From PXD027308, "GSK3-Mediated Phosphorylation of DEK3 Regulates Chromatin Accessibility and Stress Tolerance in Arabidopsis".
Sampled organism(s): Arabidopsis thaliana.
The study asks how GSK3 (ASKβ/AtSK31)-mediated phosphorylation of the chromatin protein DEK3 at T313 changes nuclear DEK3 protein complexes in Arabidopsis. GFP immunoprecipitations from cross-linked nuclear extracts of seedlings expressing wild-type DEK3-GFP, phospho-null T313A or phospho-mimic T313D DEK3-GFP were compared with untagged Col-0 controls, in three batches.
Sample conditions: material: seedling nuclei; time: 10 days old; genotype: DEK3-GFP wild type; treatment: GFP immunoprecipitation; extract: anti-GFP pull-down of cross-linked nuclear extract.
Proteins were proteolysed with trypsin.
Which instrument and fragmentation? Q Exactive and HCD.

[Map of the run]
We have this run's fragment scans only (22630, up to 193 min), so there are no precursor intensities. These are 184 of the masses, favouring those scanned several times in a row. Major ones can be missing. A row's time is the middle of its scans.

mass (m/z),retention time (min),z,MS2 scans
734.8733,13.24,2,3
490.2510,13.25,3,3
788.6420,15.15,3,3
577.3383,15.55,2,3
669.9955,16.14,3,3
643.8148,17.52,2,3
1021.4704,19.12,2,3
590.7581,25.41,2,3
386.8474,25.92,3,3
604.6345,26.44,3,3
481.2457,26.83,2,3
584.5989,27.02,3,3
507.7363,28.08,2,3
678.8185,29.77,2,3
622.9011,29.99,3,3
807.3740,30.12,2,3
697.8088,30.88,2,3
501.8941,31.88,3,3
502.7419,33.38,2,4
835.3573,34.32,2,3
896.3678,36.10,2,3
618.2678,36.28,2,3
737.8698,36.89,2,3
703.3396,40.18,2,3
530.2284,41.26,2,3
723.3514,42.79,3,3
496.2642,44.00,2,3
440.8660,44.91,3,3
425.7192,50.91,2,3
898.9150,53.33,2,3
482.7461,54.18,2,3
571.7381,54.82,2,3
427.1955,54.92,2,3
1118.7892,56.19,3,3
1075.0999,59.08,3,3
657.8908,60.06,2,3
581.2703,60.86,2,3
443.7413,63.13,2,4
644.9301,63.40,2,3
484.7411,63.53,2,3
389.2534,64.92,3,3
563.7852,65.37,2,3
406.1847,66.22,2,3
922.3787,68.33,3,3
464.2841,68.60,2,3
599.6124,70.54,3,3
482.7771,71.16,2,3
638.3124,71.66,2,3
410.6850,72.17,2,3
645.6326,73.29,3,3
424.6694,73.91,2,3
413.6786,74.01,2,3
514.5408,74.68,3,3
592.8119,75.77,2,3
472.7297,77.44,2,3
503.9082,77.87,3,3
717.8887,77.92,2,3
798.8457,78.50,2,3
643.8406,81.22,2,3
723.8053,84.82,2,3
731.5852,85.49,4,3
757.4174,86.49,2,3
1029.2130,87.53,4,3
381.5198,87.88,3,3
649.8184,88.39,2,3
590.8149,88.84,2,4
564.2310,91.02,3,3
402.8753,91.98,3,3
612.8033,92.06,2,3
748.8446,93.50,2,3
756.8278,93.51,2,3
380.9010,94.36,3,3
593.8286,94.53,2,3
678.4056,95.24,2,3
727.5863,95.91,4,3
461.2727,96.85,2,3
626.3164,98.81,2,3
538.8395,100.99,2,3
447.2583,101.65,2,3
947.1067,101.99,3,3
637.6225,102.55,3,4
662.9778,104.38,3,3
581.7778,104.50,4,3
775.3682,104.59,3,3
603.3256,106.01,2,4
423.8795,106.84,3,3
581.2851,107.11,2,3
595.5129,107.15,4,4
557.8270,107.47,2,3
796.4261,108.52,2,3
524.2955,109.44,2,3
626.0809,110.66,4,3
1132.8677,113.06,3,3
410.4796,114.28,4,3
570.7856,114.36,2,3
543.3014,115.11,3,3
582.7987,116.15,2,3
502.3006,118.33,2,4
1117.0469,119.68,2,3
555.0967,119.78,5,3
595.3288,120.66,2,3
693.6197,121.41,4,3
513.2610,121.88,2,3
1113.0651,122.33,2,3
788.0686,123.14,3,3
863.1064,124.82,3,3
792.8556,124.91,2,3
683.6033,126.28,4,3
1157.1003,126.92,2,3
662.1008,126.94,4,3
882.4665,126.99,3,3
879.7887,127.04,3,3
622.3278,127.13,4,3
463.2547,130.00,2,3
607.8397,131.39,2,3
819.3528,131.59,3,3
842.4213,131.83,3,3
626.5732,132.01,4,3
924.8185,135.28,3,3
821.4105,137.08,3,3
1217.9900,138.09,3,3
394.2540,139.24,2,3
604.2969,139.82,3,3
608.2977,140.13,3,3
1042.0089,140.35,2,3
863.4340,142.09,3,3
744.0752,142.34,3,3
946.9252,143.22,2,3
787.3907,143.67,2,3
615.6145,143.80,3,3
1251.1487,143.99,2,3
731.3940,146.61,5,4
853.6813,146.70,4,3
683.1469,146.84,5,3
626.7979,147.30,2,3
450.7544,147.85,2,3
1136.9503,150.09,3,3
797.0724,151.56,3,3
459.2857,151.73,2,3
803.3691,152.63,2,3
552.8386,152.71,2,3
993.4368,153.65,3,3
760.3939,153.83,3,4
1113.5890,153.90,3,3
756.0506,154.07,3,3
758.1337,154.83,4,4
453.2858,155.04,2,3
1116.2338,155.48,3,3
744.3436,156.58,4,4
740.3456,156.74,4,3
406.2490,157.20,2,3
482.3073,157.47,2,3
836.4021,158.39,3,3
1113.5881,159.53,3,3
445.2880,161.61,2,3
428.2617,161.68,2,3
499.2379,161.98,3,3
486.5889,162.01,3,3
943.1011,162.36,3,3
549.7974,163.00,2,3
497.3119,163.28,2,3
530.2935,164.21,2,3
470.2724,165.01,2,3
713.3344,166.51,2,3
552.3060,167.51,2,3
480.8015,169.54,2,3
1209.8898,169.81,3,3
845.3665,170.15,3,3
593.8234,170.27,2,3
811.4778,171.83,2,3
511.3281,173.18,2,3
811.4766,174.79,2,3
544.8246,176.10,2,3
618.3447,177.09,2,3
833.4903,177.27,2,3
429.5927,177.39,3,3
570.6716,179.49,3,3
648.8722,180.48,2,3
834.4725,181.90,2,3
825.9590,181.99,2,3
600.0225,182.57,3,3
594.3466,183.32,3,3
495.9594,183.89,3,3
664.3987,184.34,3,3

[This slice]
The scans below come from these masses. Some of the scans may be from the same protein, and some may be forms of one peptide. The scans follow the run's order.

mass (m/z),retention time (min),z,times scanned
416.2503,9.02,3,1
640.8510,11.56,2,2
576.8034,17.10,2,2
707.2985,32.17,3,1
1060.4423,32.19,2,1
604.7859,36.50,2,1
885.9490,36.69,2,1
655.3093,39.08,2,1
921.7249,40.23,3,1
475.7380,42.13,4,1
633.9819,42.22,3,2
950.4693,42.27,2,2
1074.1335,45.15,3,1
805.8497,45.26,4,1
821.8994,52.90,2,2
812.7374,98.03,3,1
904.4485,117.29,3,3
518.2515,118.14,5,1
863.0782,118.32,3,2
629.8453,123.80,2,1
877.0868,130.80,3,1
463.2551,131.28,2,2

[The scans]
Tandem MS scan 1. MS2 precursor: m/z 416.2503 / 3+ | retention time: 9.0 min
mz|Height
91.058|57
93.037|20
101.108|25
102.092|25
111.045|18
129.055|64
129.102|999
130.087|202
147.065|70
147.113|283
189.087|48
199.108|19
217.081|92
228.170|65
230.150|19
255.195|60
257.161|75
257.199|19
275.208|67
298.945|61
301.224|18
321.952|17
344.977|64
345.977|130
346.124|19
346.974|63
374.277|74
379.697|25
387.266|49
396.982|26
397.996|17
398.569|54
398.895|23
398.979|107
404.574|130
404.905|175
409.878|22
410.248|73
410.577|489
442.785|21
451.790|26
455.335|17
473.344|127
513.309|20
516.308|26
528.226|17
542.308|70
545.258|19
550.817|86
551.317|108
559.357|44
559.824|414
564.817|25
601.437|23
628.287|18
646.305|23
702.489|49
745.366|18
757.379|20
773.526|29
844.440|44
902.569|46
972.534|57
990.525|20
Peptide call: KSEEATKVVKK, probability 0.99
Ions assigned:
ion	m/z
y1	147.113
y2	275.208
y3	374.277
y4	473.344
y5	601.437
y5 2+	301.224
y6	702.489
y7	773.526
y7 2+	387.266
y8	902.569
y8 2+	451.790
y9 2+	516.308
y10 2+	559.824
b5	545.258
b6	646.305
b9	972.534
b10 2+	550.817
y1-H2O	129.102
y1-NH3	130.087
y2-H2O	257.199
y4-H2O	455.335
y8-H2O 2+	442.785
y10-NH3 2+	551.317
b2-NH3	199.108
b5-NH3	528.226
b7-NH3	757.379
b10-NH3 2+	542.308
a1	101.108
precursor-H2O 3+	410.248
precursor-NH3 3+	410.577
internal SE-CO	189.087
internal SE	217.081
internal KV	228.170
internal TK	230.150
internal SEE	346.124

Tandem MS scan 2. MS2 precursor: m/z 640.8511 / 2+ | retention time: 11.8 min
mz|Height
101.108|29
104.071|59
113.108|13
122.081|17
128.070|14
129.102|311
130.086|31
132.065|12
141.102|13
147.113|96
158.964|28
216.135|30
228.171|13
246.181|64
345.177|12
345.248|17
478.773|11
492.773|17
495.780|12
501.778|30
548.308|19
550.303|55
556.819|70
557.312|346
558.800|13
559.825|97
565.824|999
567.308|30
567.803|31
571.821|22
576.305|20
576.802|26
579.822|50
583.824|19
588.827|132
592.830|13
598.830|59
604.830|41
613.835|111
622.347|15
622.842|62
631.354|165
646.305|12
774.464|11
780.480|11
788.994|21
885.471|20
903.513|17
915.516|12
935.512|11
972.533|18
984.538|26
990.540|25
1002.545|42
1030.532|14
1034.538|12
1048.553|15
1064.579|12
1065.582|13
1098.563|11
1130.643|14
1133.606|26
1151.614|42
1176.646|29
Peptide call: K[Hex]SEEATKVVK, probability 0.25; or KSEEATK[Hex]VVK, probability 0.10
Ions assigned under the best match:
ion	m/z
y1	147.113
y2	246.181
y3	345.248
y7	774.464
y8	903.513
y9	990.540
y9 2+	495.780
b9 2+	567.803
y1-H2O	129.102
y1-NH3	130.086
y2-H2O	228.171
y9-H2O	972.533
b9-H2O 2+	558.800
Imm-K	101.108

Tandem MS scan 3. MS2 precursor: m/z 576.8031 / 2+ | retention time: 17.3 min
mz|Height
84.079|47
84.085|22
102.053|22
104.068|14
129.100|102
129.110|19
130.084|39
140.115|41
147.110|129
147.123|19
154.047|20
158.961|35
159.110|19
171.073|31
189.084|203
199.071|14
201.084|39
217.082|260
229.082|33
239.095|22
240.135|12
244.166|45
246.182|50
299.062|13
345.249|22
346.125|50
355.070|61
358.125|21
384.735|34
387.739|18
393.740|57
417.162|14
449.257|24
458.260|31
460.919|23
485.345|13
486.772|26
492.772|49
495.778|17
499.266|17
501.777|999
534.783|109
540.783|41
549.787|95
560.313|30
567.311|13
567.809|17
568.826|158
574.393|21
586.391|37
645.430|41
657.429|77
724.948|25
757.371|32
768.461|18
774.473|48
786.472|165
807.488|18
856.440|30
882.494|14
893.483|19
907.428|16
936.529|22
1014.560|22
Peptide call: SEEATK[Hex]VVK, probability 0.85
Ions assigned:
ion	m/z
y2	246.182
y3	345.249
y6	807.488
y7	936.529
b2	217.082
b3	346.125
b4	417.162
b7	907.428
b2-H2O	199.071

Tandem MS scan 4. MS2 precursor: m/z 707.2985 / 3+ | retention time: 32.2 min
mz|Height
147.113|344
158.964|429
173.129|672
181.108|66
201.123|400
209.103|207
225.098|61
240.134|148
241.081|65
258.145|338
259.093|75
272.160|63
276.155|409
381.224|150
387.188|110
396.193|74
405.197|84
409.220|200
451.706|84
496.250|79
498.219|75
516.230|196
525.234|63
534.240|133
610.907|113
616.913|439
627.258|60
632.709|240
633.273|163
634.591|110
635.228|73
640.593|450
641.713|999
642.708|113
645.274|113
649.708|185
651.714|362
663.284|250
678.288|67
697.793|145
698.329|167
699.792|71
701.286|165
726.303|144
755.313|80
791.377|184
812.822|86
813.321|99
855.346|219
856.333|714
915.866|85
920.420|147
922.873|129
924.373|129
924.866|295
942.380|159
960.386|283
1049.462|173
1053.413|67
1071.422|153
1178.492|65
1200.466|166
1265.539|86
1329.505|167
Peptide call: SLAHSDDESEEEKEEEEK, probability 0.99
Ions assigned:
ion	m/z
y1	147.113
y2	276.155
y3	405.197
y4	534.240
y5	663.284
y6	791.377
y6 2+	396.193
y7	920.420
y8	1049.462
y8 2+	525.234
y10	1265.539
y10 2+	633.273
y11 2+	697.793
y12 2+	755.313
y13 2+	812.822
y14 2+	856.333
y15 2+	924.866
y15 3+	616.913
y16 2+	960.386
y16 3+	640.593
y17 3+	678.288
b2	201.123
b3	272.160
b4	409.220
b5	496.250
b7	726.303
b8	855.346
b9	942.380
b10	1071.422
b11	1200.466
b12	1329.505
b16 2+	922.873
y2-H2O	258.145
y3-H2O	387.188
y4-H2O	516.230
y5-H2O	645.274
y7-H2O 2+	451.706
y15-H2O 2+	915.866
b9-H2O	924.373
b10-H2O	1053.413
a2	173.129
a4	381.224
internal AH-CO	181.108
internal AH	209.103
internal HS	225.098
internal EE-H2O	241.081
internal EE	259.093
y13 2+ iso1	813.321

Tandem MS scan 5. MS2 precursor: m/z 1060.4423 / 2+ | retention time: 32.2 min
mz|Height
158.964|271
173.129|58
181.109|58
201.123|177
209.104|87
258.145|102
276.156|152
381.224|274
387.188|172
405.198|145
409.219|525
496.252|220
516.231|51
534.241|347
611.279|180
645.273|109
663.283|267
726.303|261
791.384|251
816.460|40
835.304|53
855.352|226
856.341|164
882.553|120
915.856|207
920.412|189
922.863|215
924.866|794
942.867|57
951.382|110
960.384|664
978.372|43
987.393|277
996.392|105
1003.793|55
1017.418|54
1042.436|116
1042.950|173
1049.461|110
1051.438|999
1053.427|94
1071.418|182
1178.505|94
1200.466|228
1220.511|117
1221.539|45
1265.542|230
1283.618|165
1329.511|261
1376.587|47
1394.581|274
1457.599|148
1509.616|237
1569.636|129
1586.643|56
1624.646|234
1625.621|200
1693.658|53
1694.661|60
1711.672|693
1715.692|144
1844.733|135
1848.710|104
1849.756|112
Same neutral mass as scan 4, in a different charge state and at about the same time. Shared peaks include scan 4's y5, y6, y7, y8, y10, y14 2+, y15 2+ and y16 2+.
Peptide call: SLAHSDDESEEEKEEEEK, probability 0.99
Ions assigned:
ion	m/z
y2	276.156
y3	405.198
y4	534.241
y5	663.283
y6	791.384
y7	920.412
y8	1049.461
y9	1178.505
y10	1265.542
y11	1394.581
y12	1509.616
y13	1624.646
y14	1711.672
y14 2+	856.341
y15	1848.710
y15 2+	924.866
y16 2+	960.384
b2	201.123
b4	409.219
b5	496.252
b6	611.279
b7	726.303
b8	855.352
b10	1071.418
b11	1200.466
b12	1329.511
b13	1457.599
b14	1586.643
b15	1715.692
b16	1844.733
b16 2+	922.863
b17 2+	987.393
y2-H2O	258.145
y3-H2O	387.188
y4-H2O	516.231
y5-H2O	645.273
y11-H2O	1376.587
y14-H2O	1693.658
y14-NH3	1694.661
y15-H2O 2+	915.856
y16-H2O 2+	951.382
b14-NH3	1569.636
b17-H2O 2+	978.372
a2	173.129
a4	381.224
precursor-H2O 2+	1051.438
internal AH-CO	181.109
internal AH	209.104

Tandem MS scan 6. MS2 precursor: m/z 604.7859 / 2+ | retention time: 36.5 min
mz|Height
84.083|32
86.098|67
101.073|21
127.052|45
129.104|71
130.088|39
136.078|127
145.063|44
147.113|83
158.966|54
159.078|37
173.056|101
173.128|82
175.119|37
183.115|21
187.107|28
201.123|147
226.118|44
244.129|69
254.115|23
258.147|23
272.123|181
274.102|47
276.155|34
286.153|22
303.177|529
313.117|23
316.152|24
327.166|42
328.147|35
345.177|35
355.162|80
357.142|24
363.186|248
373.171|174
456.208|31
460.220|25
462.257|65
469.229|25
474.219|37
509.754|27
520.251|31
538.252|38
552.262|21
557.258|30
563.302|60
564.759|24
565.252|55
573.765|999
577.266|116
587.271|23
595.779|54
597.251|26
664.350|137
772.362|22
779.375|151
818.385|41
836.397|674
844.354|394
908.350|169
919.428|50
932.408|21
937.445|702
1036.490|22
Peptide call: GDVTGDTTVSEK, probability 0.99
Ions assigned:
ion	m/z
y1	147.113
y2	276.155
y3	363.186
y4	462.257
y5	563.302
y6	664.350
y7	779.375
y8	836.397
y9	937.445
y9 2+	469.229
b2	173.056
b3	272.123
b4	373.171
y1-NH3	130.088
y2-H2O	258.147
y3-H2O	345.177
y8-H2O	818.385
y9-H2O	919.428
y9-H2O 2+	460.220
y10-H2O 2+	509.754
b3-H2O	254.115
b4-H2O	355.162
a2	145.063
a3	244.129
precursor-H2O 2+	595.779
internal VT-CO	173.128
internal VS	187.107
internal VT	201.123
internal TGD	274.102
internal DVT	316.152

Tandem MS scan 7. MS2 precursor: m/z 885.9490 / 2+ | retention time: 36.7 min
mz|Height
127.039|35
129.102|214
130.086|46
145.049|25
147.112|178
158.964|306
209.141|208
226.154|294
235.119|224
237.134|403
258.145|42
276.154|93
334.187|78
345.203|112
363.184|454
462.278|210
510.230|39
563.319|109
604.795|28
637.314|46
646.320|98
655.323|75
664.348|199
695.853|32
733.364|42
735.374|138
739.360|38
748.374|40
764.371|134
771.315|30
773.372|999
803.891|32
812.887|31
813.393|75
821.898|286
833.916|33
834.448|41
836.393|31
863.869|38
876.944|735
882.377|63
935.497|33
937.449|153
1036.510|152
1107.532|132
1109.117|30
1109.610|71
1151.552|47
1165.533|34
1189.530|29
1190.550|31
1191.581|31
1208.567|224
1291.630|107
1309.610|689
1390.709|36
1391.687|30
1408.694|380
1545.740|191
Compared with scan 6, the neutral mass is about 562.33 Da heavier. Shared peaks include scan 6's y1, y2, y3, y6, y8 and y9. Moved by the same mass: scan 6's b2 to 735.374 (b7 here), b3 to 834.448 (b8 here), b4 to 935.497 (b9 here).
Peptide call: KPHVTGDVTGDTTVSEK, probability 0.99
Ions assigned:
ion	m/z
y1	147.112
y2	276.154
y3	363.184
y6	664.348
y8	836.393
y9	937.449
y10	1036.510
y11	1151.552
y13	1309.610
y15	1545.740
y15 2+	773.372
y16 2+	821.898
b2	226.154
b4	462.278
b5	563.319
b7	735.374
b8	834.448
b9	935.497
b11	1107.532
b12	1208.567
b12 2+	604.795
b13 2+	655.323
b14	1408.694
b15 2+	748.374
b16 2+	812.887
y1-H2O	129.102
y1-NH3	130.086
y2-H2O	258.145
y12-H2O	1190.550
y15-H2O 2+	764.371
y16-NH3 2+	813.393
b3-H2O	345.203
b12-NH3	1191.581
b13-H2O	1291.630
b13-H2O 2+	646.320
b14-H2O	1390.709
b14-NH3	1391.687
b14-H2O 2+	695.853
b15-H2O 2+	739.360
b16-H2O 2+	803.891
precursor-H2O 2+	876.944
internal PH	235.119
internal HV	237.134
internal PHV	334.187

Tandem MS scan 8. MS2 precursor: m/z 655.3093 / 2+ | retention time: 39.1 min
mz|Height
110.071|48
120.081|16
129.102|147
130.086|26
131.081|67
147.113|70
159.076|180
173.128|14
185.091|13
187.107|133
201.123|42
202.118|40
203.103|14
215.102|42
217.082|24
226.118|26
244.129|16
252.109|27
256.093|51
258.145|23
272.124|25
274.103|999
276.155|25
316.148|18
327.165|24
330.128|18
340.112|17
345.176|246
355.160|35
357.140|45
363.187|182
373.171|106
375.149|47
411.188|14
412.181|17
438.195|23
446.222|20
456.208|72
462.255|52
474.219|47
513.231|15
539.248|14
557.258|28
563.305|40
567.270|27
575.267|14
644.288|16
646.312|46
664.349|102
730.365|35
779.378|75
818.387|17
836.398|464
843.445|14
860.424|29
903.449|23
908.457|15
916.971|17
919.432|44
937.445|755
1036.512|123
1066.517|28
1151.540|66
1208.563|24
Against scan 6, this peptide measures about 101.05 Da heavier. Shared peaks include that scan's y2, y3, y4, y5, y6, y7, y8 and y9. Moved by the same mass: that scan's b2 to 274.103 (b3 here), b3 to 373.171 (b4 here), b4 to 474.219 (b5 here).
Peptide call: TGDVTGDTTVSEK, probability 0.99
Ions assigned:
ion	m/z
y1	147.113
y2	276.155
y3	363.187
y4	462.255
y5	563.305
y6	664.349
y7	779.378
y8	836.398
y9	937.445
y10	1036.512
y11	1151.540
y12	1208.563
b2	159.076
b3	274.103
b4	373.171
b5	474.219
y1-H2O	129.102
y1-NH3	130.086
y2-H2O	258.145
y3-H2O	345.176
y8-H2O	818.387
y9-H2O	919.432
y11-H2O 2+	567.270
b3-H2O	256.093
b4-H2O	355.160
b5-H2O	456.208
b6-H2O	513.231
a2	131.081
a5	446.222
internal VT-CO	173.128
internal TT-H2O	185.091
internal VS	187.107
internal VT	201.123
internal TT	203.103
internal DV	215.102
internal DT	217.082
internal GDV	272.124
internal DVT	316.148
internal TGDT	375.149

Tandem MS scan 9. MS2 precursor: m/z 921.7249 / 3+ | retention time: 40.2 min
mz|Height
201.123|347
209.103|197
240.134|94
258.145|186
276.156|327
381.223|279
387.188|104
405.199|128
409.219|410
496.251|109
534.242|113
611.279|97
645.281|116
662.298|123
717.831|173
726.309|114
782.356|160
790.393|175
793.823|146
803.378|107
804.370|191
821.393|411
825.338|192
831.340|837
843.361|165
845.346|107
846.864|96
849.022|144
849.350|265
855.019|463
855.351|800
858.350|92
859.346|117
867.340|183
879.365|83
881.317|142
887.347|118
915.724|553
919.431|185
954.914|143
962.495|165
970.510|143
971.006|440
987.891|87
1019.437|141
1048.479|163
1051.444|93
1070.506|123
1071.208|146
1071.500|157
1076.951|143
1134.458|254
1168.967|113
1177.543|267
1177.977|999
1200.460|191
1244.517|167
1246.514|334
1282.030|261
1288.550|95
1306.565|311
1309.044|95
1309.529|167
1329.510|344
Relative to scan 4, this peptide measures about 643.28 Da heavier. The peaks in common include that scan's b5, b7, b8, b11, b12, y2, y3 and y4. Moved by the same mass, divided by the ion's charge: that scan's b16 2+ to 1244.517 (b21 2+ here), y1 to 790.393 (y6 here), y5 to 1306.565 (y10 here), y6 2+ to 717.831 (y11 2+ here), y8 2+ to 846.864 (y13 2+ here).
Peptide call: SLAHSDDESEEEKEEEEKQEEEK, probability 0.99
Ions assigned:
ion	m/z
y2	276.156
y3	405.199
y4	534.242
y5	662.298
y6	790.393
y7	919.431
y8	1048.479
y10	1306.565
y11 2+	717.831
y12 2+	782.356
y13 2+	846.864
y15 2+	954.914
y16 2+	1019.437
y17 2+	1076.951
y18 2+	1134.458
y19 2+	1177.977
y20 2+	1246.514
y20 3+	831.340
y21 2+	1282.030
y21 3+	855.019
b2	201.123
b4	409.219
b5	496.251
b6	611.279
b7	726.309
b8	855.351
b11	1200.460
b12	1329.510
b14 2+	793.823
b15 2+	858.350
b18 2+	1051.444
b21 2+	1244.517
b22 2+	1309.044
y2-H2O	258.145
y3-H2O	387.188
y5-NH3	645.281
y10-H2O	1288.550
y19-H2O 2+	1168.967
b15-H2O 2+	849.350
a4	381.223
precursor-H2O 3+	915.724
internal AH	209.103

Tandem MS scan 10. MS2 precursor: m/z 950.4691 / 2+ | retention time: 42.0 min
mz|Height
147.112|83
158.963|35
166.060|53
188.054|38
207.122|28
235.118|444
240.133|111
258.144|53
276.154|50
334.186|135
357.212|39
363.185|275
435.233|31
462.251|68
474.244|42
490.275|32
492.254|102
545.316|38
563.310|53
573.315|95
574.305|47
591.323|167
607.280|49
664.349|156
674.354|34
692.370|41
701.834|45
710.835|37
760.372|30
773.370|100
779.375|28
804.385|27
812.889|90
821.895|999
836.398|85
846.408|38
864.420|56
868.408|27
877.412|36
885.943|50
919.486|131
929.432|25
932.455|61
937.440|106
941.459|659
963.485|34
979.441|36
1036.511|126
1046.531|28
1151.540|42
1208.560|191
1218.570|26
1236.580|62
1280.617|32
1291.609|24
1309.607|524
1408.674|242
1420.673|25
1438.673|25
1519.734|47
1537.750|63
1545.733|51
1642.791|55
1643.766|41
Compared with scan 7, the neutral mass is about 129.04 Da heavier. The peaks in common include scan 7's y8, y9, y10, y11, y13, y15, y15 2+ and y16 2+. Moved by the same mass: scan 7's b4 to 591.323 (b5 here), b5 to 692.370 (b6 here), b7 to 864.420 (b8 here), b8 to 963.485 (b9 here), b11 to 1236.580 (b12 here).
Peptide call: EKPHVTGDVTGDTTVSEK, probability 0.99
Ions assigned:
ion	m/z
y1	147.112
y2	276.154
y3	363.185
y4	462.251
y6	664.349
y7	779.375
y8	836.398
y9	937.440
y10	1036.511
y11	1151.540
y12	1208.560
y13	1309.607
y14	1408.674
y15	1545.733
y15 2+	773.370
y16	1642.791
y16 2+	821.895
y17 2+	885.943
b2	258.144
b4	492.254
b5	591.323
b6	692.370
b8	864.420
b9	963.485
b12	1236.580
b14	1438.673
b15	1537.750
b16 2+	812.889
b17 2+	877.412
b2-H2O	240.133
b4-H2O	474.244
b5-H2O	573.315
b6-H2O	674.354
b8-H2O	846.408
b10-H2O	1046.531
b12-H2O	1218.570
b14-H2O	1420.673
b14-H2O 2+	710.835
b15-H2O	1519.734
b15-H2O 2+	760.372
b16-NH3 2+	804.385
b17-H2O 2+	868.408
precursor-H2O 2+	941.459
internal PH-CO	207.122
internal PH	235.118
internal PHV	334.186
internal PHVT	435.233
internal PHVTGD	607.280

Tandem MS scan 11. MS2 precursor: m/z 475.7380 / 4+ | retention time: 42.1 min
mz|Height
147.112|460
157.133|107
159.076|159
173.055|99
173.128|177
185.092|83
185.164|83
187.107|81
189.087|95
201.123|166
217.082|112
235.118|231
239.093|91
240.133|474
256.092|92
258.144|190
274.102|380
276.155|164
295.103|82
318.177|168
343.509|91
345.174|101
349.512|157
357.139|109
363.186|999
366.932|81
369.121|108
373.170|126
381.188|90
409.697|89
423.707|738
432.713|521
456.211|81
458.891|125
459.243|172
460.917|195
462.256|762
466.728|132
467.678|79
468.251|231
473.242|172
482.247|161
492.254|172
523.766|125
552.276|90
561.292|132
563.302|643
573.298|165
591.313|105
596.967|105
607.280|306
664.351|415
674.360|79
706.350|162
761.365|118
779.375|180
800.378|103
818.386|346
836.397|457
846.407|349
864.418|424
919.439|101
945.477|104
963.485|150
The same neutral mass as scan 10, in a different charge state and at about the same time. Shared peaks include that scan's b9, y1, y2, y3, y4, y6, y7 and y8.
Peptide call: EKPHVTGDVTGDTTVSEK, probability 0.99
Ions assigned:
ion	m/z
y1	147.112
y2	276.155
y3	363.186
y4	462.256
y5	563.302
y6	664.351
y7	779.375
y8	836.397
b2	258.144
b4	492.254
b8	864.418
b8 2+	432.713
b9	963.485
b9 2+	482.247
y3-H2O	345.174
y7-H2O	761.365
y7-H2O 2+	381.188
y8-H2O	818.386
y8-H2O 2+	409.697
y9-H2O	919.439
b2-H2O	240.133
b6-H2O	674.360
b8-H2O	846.407
b8-H2O 2+	423.707
b9-H2O	945.477
b9-H2O 2+	473.242
b10-H2O 2+	523.766
b11-H2O 2+	552.276
internal TG	159.076
internal GD	173.055
internal VT-CO	173.128
internal VS	187.107
internal DT-CO	189.087
internal VT	201.123
internal DT	217.082
internal PH	235.118
internal TGD-H2O	256.092
internal TGD	274.102
internal VTGD	373.170
internal PHVTGD	607.280

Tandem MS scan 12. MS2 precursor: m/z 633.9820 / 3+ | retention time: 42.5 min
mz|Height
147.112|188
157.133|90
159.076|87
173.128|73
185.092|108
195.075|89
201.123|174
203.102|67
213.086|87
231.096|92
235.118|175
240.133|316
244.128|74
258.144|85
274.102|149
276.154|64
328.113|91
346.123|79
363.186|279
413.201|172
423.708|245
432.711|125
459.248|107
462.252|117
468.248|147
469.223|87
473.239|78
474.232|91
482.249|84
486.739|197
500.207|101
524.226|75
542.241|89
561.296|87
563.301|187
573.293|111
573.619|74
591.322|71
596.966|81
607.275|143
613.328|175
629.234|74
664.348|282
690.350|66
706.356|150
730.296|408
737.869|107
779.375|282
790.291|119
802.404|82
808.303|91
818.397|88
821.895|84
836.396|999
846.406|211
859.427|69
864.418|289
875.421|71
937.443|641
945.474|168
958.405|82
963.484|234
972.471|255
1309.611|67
The same neutral mass as scan 10, in a different charge state. The peaks in common include that scan's y3, y4, y6, y7, y8, y9, y13 and y16 2+.
Peptide call: EKPHVTGDVTGDTTVSEK, probability 0.99
Ions assigned:
ion	m/z
y1	147.112
y2	276.154
y3	363.186
y4	462.252
y5	563.301
y6	664.348
y7	779.375
y8	836.396
y9	937.443
y9 2+	469.223
y13	1309.611
y16 2+	821.895
b2	258.144
b5	591.322
b8	864.418
b8 2+	432.711
b9	963.484
b9 2+	482.249
b2-H2O	240.133
b8-H2O	846.406
b8-H2O 2+	423.708
b9-H2O	945.474
b9-H2O 2+	473.239
internal TG	159.076
internal VT-CO	173.128
internal TT-H2O	185.092
internal VT	201.123
internal TT	203.102
internal PH	235.118
internal TGD	274.102

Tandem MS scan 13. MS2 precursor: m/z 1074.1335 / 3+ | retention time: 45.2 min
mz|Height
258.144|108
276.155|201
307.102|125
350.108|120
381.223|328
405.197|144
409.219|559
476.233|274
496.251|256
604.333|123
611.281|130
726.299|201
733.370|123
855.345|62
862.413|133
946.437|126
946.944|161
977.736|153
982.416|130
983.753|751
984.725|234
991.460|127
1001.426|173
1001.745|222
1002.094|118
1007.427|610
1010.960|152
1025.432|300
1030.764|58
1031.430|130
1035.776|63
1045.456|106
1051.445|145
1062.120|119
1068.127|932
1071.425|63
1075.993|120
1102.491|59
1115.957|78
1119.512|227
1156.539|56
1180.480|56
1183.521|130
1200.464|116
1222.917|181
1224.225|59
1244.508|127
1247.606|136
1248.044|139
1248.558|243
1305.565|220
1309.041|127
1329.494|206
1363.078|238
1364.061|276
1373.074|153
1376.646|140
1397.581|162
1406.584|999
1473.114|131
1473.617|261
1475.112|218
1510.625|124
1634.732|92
Compared with scan 9, this peptide measures about 457.23 Da heavier. Shared peaks include scan 9's b8, b11, b12, b18 2+, b21 2+, b22 2+, y2 and y3. Moved by the same mass, divided by the ion's charge: that scan's y4 to 991.460 (y8 here), y5 to 1119.512 (y9 here), y6 to 1247.606 (y10 here), y7 to 1376.646 (y11 here), y11 2+ to 946.437 (y15 2+ here).
Peptide call: SLAHSDDESEEEKEEEEKQEEEKAEEK, probability 0.99
Ions assigned:
ion	m/z
y2	276.155
y3	405.197
y4	476.233
y5	604.333
y6	733.370
y7	862.413
y8	991.460
y9	1119.512
y10	1247.606
y11	1376.646
y13	1634.732
y15 2+	946.437
y16 2+	1010.960
y19 2+	1183.521
y20 2+	1248.044
y21 2+	1305.565
y22 2+	1363.078
y23 2+	1406.584
y24 2+	1475.112
y25 2+	1510.625
y25 3+	1007.427
b4	409.219
b5	496.251
b6	611.281
b7	726.299
b8	855.345
b10	1071.425
b11	1200.464
b12	1329.494
b18 2+	1051.445
b21 2+	1244.508
b22 2+	1309.041
b23 2+	1373.074
b25 2+	1473.114
y2-H2O	258.144
y9-NH3	1102.491
y23-H2O 2+	1397.581
b23-H2O 2+	1364.061
a4	381.223
precursor-H2O 3+	1068.127
y15 2+ iso1	946.944
b25 2+ iso1	1473.617

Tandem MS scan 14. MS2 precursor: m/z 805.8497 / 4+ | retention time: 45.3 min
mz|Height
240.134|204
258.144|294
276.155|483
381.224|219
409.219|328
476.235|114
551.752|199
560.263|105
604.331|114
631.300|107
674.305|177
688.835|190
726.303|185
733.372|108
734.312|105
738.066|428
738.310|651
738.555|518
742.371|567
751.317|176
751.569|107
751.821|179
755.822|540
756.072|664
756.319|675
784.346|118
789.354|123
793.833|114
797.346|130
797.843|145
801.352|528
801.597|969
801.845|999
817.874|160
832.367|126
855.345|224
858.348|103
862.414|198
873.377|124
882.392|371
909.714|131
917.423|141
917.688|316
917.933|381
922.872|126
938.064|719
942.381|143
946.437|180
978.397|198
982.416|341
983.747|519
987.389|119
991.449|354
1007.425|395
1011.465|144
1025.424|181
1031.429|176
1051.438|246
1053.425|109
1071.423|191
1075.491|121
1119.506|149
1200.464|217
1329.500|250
The same neutral mass as scan 13, in a different charge state and at about the same time. The peaks in common include scan 13's y4, y5, y6, y7, y8, y9, y15 2+ and y25 3+.
Peptide call: SLAHSDDESEEEKEEEEKQEEEKAEEK, probability 0.99
Ions assigned:
ion	m/z
y2	276.155
y4	476.235
y5	604.331
y6	733.372
y7	862.414
y8	991.449
y9	1119.506
y9 2+	560.263
y11 2+	688.835
y13 2+	817.874
y14 2+	882.392
y15 2+	946.437
y15 3+	631.300
y16 3+	674.305
y17 2+	1075.491
y19 3+	789.354
y20 3+	832.367
y23 3+	938.064
y24 3+	983.747
y24 4+	738.066
y25 3+	1007.425
y25 4+	755.822
b4	409.219
b7	726.303
b8	855.345
b9	942.381
b10	1071.423
b11	1200.464
b12	1329.500
b14 2+	793.833
b15 2+	858.348
b16 2+	922.872
b17 2+	987.389
b18 2+	1051.438
b25 3+	982.416
b26 3+	1025.424
y2-H2O	258.144
y9-NH3 2+	551.752
y14-H2O 2+	873.377
b10-H2O	1053.425
b17-H2O 2+	978.397
a4	381.224
precursor-H2O 4+	801.352
precursor-NH3 4+	801.597
y24 4+ iso1	738.310
y24 4+ iso2	738.555
y25 4+ iso1	756.072
y25 4+ iso2	756.319
precursor-NH3 4+ iso1	801.845

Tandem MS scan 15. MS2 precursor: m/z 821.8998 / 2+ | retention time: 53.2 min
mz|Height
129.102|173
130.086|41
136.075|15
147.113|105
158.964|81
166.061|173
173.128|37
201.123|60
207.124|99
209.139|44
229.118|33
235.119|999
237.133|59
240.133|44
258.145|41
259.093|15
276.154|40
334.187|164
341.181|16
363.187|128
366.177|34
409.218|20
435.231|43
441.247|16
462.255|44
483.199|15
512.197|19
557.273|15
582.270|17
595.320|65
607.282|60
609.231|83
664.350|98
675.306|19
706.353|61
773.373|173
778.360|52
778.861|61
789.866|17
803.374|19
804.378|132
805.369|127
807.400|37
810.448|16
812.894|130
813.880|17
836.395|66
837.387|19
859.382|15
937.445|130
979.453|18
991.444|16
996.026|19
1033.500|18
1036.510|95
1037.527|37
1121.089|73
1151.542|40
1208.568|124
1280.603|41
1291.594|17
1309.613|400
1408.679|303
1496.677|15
Compared with scan 7, this peptide measures about 128.10 Da lighter. Shared peaks include that scan's y3, y6, y8, y9, y10, y11, y13 and y15 2+. Shifted by that mass: scan 7's b4 to 334.187 (b3 here), b5 to 435.231 (b4 here), b7 to 607.282 (b6 here), b8 to 706.353 (b7 here), b9 to 807.400 (b8 here).
Peptide call: PHVTGDVTGDTTVSEK, probability 0.99
Ions assigned:
ion	m/z
y1	147.113
y2	276.154
y3	363.187
y4	462.255
y6	664.350
y8	836.395
y9	937.445
y10	1036.510
y11	1151.542
y12	1208.568
y13	1309.613
y14	1408.679
y15 2+	773.373
b2	235.119
b3	334.187
b4	435.231
b6	607.282
b7	706.353
b8	807.400
b10	979.453
b13	1280.603
b15	1496.677
y1-H2O	129.102
y1-NH3	130.086
y2-H2O	258.145
y13-H2O	1291.594
b12-H2O 2+	582.270
a2	207.124
precursor-H2O 2+	812.894
internal VT-CO	173.128
internal VT	201.123
internal HV-CO	209.139
internal HV	237.133

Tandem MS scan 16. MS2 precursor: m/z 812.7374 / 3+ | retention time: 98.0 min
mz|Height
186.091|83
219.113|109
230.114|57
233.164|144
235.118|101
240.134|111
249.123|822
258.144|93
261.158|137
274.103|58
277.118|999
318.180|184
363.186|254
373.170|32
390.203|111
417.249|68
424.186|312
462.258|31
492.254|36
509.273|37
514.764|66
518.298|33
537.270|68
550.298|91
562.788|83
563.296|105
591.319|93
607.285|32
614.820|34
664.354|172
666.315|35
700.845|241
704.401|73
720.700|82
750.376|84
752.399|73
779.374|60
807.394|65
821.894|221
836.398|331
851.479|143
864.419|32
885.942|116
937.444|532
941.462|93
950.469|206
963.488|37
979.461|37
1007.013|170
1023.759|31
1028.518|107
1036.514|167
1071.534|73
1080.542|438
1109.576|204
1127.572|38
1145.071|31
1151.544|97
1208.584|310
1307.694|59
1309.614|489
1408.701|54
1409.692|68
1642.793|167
Relative to scan 12, the neutral mass is about 536.27 Da heavier. Shared peaks include scan 12's y4, y5, y6, y7, y8, y9, y13 and y16 2+. Shifted by that mass, divided by the ion's charge: that scan's b5 to 1127.572 (b9 here), b8 2+ to 700.845 (b12 2+ here), b9 2+ to 750.376 (b13 2+ here).
Peptide call: FEFLEKPHVTGDVTGDTTVSEK, probability 0.99
Ions assigned:
ion	m/z
y3	363.186
y4	462.258
y5	563.296
y6	664.354
y7	779.374
y8	836.398
y9	937.444
y10	1036.514
y11	1151.544
y12	1208.584
y13	1309.614
y14	1408.701
y16	1642.793
y16 2+	821.894
y17 2+	885.942
y18 2+	950.469
y19 2+	1007.013
y20 2+	1080.542
y20 3+	720.700
y21 2+	1145.071
b2	277.118
b3	424.186
b4	537.270
b5	666.315
b8	1028.518
b8 2+	514.764
b9	1127.572
b10 2+	614.820
b12 2+	700.845
b13 2+	750.376
y2-H2O	258.144
y18-H2O 2+	941.462
y20-H2O 2+	1071.534
b9-H2O	1109.576
b18-NH3 2+	979.461
a2	249.123
a4	509.273
internal FL-CO	233.164
internal PH	235.118
internal FL	261.158
internal TGD	274.103
internal VTGD	373.170
internal EFL	390.203
internal EKPH	492.254
internal FLEK	518.298
internal PHVTGD	607.285

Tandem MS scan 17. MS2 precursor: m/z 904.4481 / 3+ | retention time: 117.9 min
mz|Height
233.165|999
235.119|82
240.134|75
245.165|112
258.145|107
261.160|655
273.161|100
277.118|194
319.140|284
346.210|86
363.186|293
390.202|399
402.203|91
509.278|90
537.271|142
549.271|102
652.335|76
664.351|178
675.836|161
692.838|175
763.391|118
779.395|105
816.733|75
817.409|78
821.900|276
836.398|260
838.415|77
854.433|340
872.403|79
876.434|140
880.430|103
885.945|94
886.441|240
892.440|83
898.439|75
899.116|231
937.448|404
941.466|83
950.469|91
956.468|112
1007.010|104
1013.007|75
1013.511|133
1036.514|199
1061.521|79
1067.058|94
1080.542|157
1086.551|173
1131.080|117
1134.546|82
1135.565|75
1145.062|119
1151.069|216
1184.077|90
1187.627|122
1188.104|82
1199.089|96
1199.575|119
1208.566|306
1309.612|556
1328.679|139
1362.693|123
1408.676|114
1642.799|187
Peptide call: no confident match

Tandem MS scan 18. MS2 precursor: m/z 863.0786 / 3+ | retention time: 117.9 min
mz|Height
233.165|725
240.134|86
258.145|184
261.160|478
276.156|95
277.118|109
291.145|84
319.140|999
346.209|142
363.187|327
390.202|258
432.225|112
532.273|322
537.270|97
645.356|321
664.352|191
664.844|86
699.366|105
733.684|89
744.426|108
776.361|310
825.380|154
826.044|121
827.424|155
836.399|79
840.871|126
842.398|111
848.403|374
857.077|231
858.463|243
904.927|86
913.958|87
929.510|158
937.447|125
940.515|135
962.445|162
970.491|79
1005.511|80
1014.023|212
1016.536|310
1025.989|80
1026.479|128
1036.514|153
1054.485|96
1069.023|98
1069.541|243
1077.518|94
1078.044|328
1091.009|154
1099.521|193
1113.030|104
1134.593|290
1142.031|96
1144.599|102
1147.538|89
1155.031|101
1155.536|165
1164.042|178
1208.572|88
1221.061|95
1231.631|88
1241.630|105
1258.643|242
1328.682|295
Compared with scan 16, the neutral mass is about 151.02 Da heavier. Shared peaks include scan 16's y3, y6, y8, y9 and y10. Shifted by that mass, divided by the ion's charge: scan 16's b12 2+ to 776.361 (b13 2+ here), y18 2+ to 1025.989 (y19 2+ here).
Peptide call: LFEFLEKPHVTGDVTGDTTVSEK and a calcium ion in place of two protons (+37.947 Da), position not fixed by the fragments, probability 0.90
Ions assigned:
ion	m/z
y2	276.156
y3	363.187
y6	664.352
y8	836.399
y9	937.447
y10	1036.514
y16 2+	840.871
y19 2+	1025.989
y20 2+	1099.521
y21 2+	1164.042
y22 3+	825.380
b2	261.160
b3	390.202
b4	537.270
b13 2+	776.361
b16 2+	904.927
b17 2+	962.445
b20 2+	1113.030
b22 2+	1221.061
y2-H2O	258.145
y20-NH3 2+	1091.009
y21-H2O 2+	1155.031
y21-NH3 2+	1155.536
b19-H2O 2+	1054.485
b21-H2O 2+	1147.538
a2	233.165
precursor-H2O 3+	857.077
internal FE	277.118

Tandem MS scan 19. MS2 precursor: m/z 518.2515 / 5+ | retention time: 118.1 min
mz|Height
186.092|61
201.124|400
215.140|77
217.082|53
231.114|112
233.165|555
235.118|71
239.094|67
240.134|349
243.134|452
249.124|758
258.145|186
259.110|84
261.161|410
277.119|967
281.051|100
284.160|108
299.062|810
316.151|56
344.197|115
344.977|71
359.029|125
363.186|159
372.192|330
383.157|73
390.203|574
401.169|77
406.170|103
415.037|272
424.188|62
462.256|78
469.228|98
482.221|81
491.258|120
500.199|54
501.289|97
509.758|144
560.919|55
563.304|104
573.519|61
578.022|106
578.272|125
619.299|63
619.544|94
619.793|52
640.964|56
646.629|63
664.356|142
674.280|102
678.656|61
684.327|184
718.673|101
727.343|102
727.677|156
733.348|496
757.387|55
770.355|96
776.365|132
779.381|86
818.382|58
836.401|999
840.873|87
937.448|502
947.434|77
The same neutral mass as scan 18, at another charge and at about the same time. Recurring here: that scan's b2, b3, b13 2+, y3, y6, y8, y9 and y16 2+.
Peptide call: LFEFLEKPHVTGDVTGDTTVSEK plus a calcium ion in place of two protons (+37.947 Da), site not determined, probability 0.90
Ions assigned:
ion	m/z
y3	363.186
y4	462.256
y5	563.304
y6	664.356
y7	779.381
y8	836.401
y9	937.448
y9 2+	469.228
y13 2+	674.280
y16 2+	840.873
y16 3+	560.919
y18 3+	646.629
y19 3+	684.327
y20 3+	733.348
b2	261.161
b3	390.203
b13 2+	776.365
y2-H2O	258.145
y8-H2O	818.382
y10-H2O 2+	509.758
b3-H2O	372.192
a2	233.165
internal VT	201.124
internal LE-CO	215.140
internal DT	217.082
internal PH	235.118
internal LE	243.134
internal FE-CO	249.124
internal FE-H2O	259.110
internal FE	277.119
internal VSE	316.151
internal FEF	424.188

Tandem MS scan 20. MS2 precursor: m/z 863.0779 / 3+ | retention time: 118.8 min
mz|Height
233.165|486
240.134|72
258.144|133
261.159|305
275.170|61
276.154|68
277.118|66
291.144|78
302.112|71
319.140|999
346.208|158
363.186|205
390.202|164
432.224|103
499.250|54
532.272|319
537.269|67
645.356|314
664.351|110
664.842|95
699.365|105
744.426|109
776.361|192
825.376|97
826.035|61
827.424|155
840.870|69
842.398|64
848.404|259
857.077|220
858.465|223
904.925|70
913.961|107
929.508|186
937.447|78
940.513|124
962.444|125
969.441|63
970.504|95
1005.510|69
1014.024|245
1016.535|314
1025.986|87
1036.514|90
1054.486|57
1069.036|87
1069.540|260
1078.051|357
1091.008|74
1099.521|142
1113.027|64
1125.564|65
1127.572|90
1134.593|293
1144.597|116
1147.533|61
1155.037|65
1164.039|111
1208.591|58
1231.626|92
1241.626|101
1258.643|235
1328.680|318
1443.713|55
The same precursor as scan 18. The peaks in common include scan 18's y3, y6, y9, y10, y16 2+, y19 2+, y20 2+ and y21 2+.
Peptide call: LFEFLEKPHVTGDVTGDTTVSEK and a calcium ion in place of two protons (+37.947 Da), position not fixed by the fragments, probability 0.90
Ions assigned:
ion	m/z
y2	276.154
y3	363.186
y6	664.351
y9	937.447
y10	1036.514
y16 2+	840.870
y18 2+	969.441
y19 2+	1025.986
y20 2+	1099.521
y21 2+	1164.039
b2	261.159
b3	390.202
b4	537.269
b13 2+	776.361
b16 2+	904.925
b17 2+	962.444
b20 2+	1113.027
y2-H2O	258.144
y20-NH3 2+	1091.008
y21-H2O 2+	1155.037
b19-H2O 2+	1054.486
b21-H2O 2+	1147.533
a2	233.165
precursor-H2O 3+	857.077

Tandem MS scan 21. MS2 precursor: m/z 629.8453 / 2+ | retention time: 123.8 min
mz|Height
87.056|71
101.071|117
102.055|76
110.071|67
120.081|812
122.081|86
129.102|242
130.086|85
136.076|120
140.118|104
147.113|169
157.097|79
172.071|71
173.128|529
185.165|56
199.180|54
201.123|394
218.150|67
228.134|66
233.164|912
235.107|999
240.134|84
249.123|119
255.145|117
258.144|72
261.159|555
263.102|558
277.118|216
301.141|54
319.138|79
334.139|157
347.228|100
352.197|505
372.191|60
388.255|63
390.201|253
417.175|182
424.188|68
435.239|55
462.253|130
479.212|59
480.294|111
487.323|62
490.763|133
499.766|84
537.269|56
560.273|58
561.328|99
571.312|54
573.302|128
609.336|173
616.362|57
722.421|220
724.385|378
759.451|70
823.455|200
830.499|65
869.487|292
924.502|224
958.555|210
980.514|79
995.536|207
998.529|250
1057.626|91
Compared with scan 20, this peptide measures about 1328.54 Da lighter. Shared peaks include that scan's b2, b3 and b4. Shifted by that mass, divided by the ion's charge: that scan's y21 2+ to 499.766 (y8 2+ here).
Peptide call: LFEFLEKPHV, probability 0.99
Ions assigned:
ion	m/z
y2	255.145
y3	352.197
y4	480.294
y5	609.336
y6	722.421
y7	869.487
y8	998.529
y8 2+	499.766
y9 2+	573.302
b2	261.159
b3	390.201
b4	537.269
b9 2+	571.312
y8-H2O	980.514
y8-H2O 2+	490.763
b3-H2O	372.191
a2	233.164
internal EK-H2O	240.134
internal FE-CO	249.123
internal EK	258.144
internal FE	277.118
internal FEF	424.188
Imm-E	102.055
Imm-H	110.071
Imm-F	120.081

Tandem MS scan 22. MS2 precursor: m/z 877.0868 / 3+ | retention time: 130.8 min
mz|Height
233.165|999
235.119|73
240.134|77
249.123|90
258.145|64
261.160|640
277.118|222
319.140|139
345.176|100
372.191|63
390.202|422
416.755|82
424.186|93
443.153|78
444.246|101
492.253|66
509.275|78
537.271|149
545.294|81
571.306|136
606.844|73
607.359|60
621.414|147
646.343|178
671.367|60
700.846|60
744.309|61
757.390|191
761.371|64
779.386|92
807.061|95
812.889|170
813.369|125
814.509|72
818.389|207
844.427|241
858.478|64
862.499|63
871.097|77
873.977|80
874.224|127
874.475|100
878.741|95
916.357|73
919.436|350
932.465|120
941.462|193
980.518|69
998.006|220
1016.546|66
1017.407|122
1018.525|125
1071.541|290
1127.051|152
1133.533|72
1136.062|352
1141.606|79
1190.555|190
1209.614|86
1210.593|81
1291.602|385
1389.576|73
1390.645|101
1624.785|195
Relative to scan 18, the neutral mass is about 42.02 Da heavier. Shared peaks include that scan's b2, b3 and b4.
Peptide call: LFEFLEKPHVTGDVTGDTTVS[Phospho]EK, probability 0.95
Ions assigned:
ion	m/z
y3	443.153
y6	744.309
y8	916.357
y9	1017.407
y13	1389.576
y15 2+	813.369
b2	261.160
b3	390.202
b4	537.271
b6	779.386
b9	1141.606
b9 2+	571.306
b11 2+	671.367
b13 2+	757.390
y2-H2O	258.145
y3-H3PO4	345.176
y4-H3PO4	444.246
y5-H3PO4	545.294
y6-H3PO4	646.343
y7-H3PO4	761.371
y8-H3PO4	818.389
y9-H3PO4	919.436
y11-H3PO4	1133.533
y12-H3PO4	1190.555
y13-H3PO4	1291.602
y16-H3PO4	1624.785
y16-H3PO4 2+	812.889
y18-H3PO4 2+	941.462
y19-H3PO4 2+	998.006
y20-H3PO4 2+	1071.541
y21-H3PO4 2+	1136.062
y22-H3PO4 2+	1209.614
b3-H2O	372.191
a2	233.165
a4	509.275
precursor-H3PO4 3+	844.427
precursor-H2O 3+	871.097
internal PH	235.119
internal FE-CO	249.123
internal FE	277.118
internal FEF	424.186
internal EKPH	492.253

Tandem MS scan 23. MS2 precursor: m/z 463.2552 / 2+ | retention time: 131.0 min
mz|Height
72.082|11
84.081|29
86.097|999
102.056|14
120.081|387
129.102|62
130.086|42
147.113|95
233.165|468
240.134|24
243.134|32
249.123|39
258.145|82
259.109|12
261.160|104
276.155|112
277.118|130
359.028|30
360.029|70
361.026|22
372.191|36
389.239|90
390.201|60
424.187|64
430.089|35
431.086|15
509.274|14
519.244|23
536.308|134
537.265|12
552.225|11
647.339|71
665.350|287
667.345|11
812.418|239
Against scan 21, the neutral mass is about 333.18 Da lighter. The peaks in common include that scan's b2 and b3. Moved by the same mass: scan 21's y4 to 147.113 (y1 here), y5 to 276.155 (y2 here), y6 to 389.239 (y3 here), y7 to 536.308 (y4 here), y8 to 665.350 (y5 here).
Peptide call: LFEFLEK, probability 0.99
Ions assigned:
ion	m/z
y1	147.113
y2	276.155
y3	389.239
y4	536.308
y5	665.350
y6	812.418
b2	261.160
b3	390.201
y1-H2O	129.102
y1-NH3	130.086
y2-H2O	258.145
y5-H2O	647.339
b3-H2O	372.191
a2	233.165
internal LE	243.134
internal FE-CO	249.123
internal FE-H2O	259.109
internal FE	277.118
internal FEF	424.187
internal EFLE	519.244
Imm-K-NH3	84.081
Imm-L/I	86.097
Imm-E	102.056
Imm-F	120.081

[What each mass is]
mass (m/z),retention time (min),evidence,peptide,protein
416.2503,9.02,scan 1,KSEEATKVVKK,DEK3
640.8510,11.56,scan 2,K[Hex]SEEATKVVK (only a guess),"DEK3, if the peptide is right"
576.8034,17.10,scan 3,SEEATK[Hex]VVK,DEK3
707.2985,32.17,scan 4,SLAHSDDESEEEKEEEEK,DEK3
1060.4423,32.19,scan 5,SLAHSDDESEEEKEEEEK,DEK3
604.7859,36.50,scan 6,GDVTGDTTVSEK,DEK3
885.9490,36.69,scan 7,KPHVTGDVTGDTTVSEK,DEK3
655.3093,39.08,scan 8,TGDVTGDTTVSEK,DEK3
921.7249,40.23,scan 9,SLAHSDDESEEEKEEEEKQEEEK,DEK3
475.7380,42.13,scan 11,EKPHVTGDVTGDTTVSEK,DEK3
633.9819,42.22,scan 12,EKPHVTGDVTGDTTVSEK,DEK3
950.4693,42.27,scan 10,EKPHVTGDVTGDTTVSEK,DEK3
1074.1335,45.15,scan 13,SLAHSDDESEEEKEEEEKQEEEKAEEK,DEK3
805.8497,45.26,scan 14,SLAHSDDESEEEKEEEEKQEEEKAEEK,DEK3
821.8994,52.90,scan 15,PHVTGDVTGDTTVSEK,DEK3
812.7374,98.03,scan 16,FEFLEKPHVTGDVTGDTTVSEK,DEK3
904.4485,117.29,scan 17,no label,-
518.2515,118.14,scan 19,"LFEFLEKPHVTGDVTGDTTVSEK, carrying a calcium ion in place of two protons (+37.947 Da) at an undetermined site",DEK3
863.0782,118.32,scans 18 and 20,"LFEFLEKPHVTGDVTGDTTVSEK plus a calcium ion in place of two protons (+37.947 Da), site not determined",DEK3
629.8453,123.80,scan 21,LFEFLEKPHV,DEK3
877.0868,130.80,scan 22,LFEFLEKPHVTGDVTGDTTVS[Phospho]EK,DEK3
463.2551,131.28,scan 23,LFEFLEK,DEK3 (or a close relative)

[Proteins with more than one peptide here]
- Scans 1, 3, 4, 5, 6, 7, 8, 9, 10, 11, 12, 13, 14, 15, 16, 18, 19, 20, 21, 22 and 23: 14 peptides of DEK domain-containing chromatin-associated protein 3 (DEK3, Q9SUA1). These scans cover residues 448-470 and 504-541 of its 763 residues. 1 of the peptides could also come from a close relative. Scan 2 may belong here too.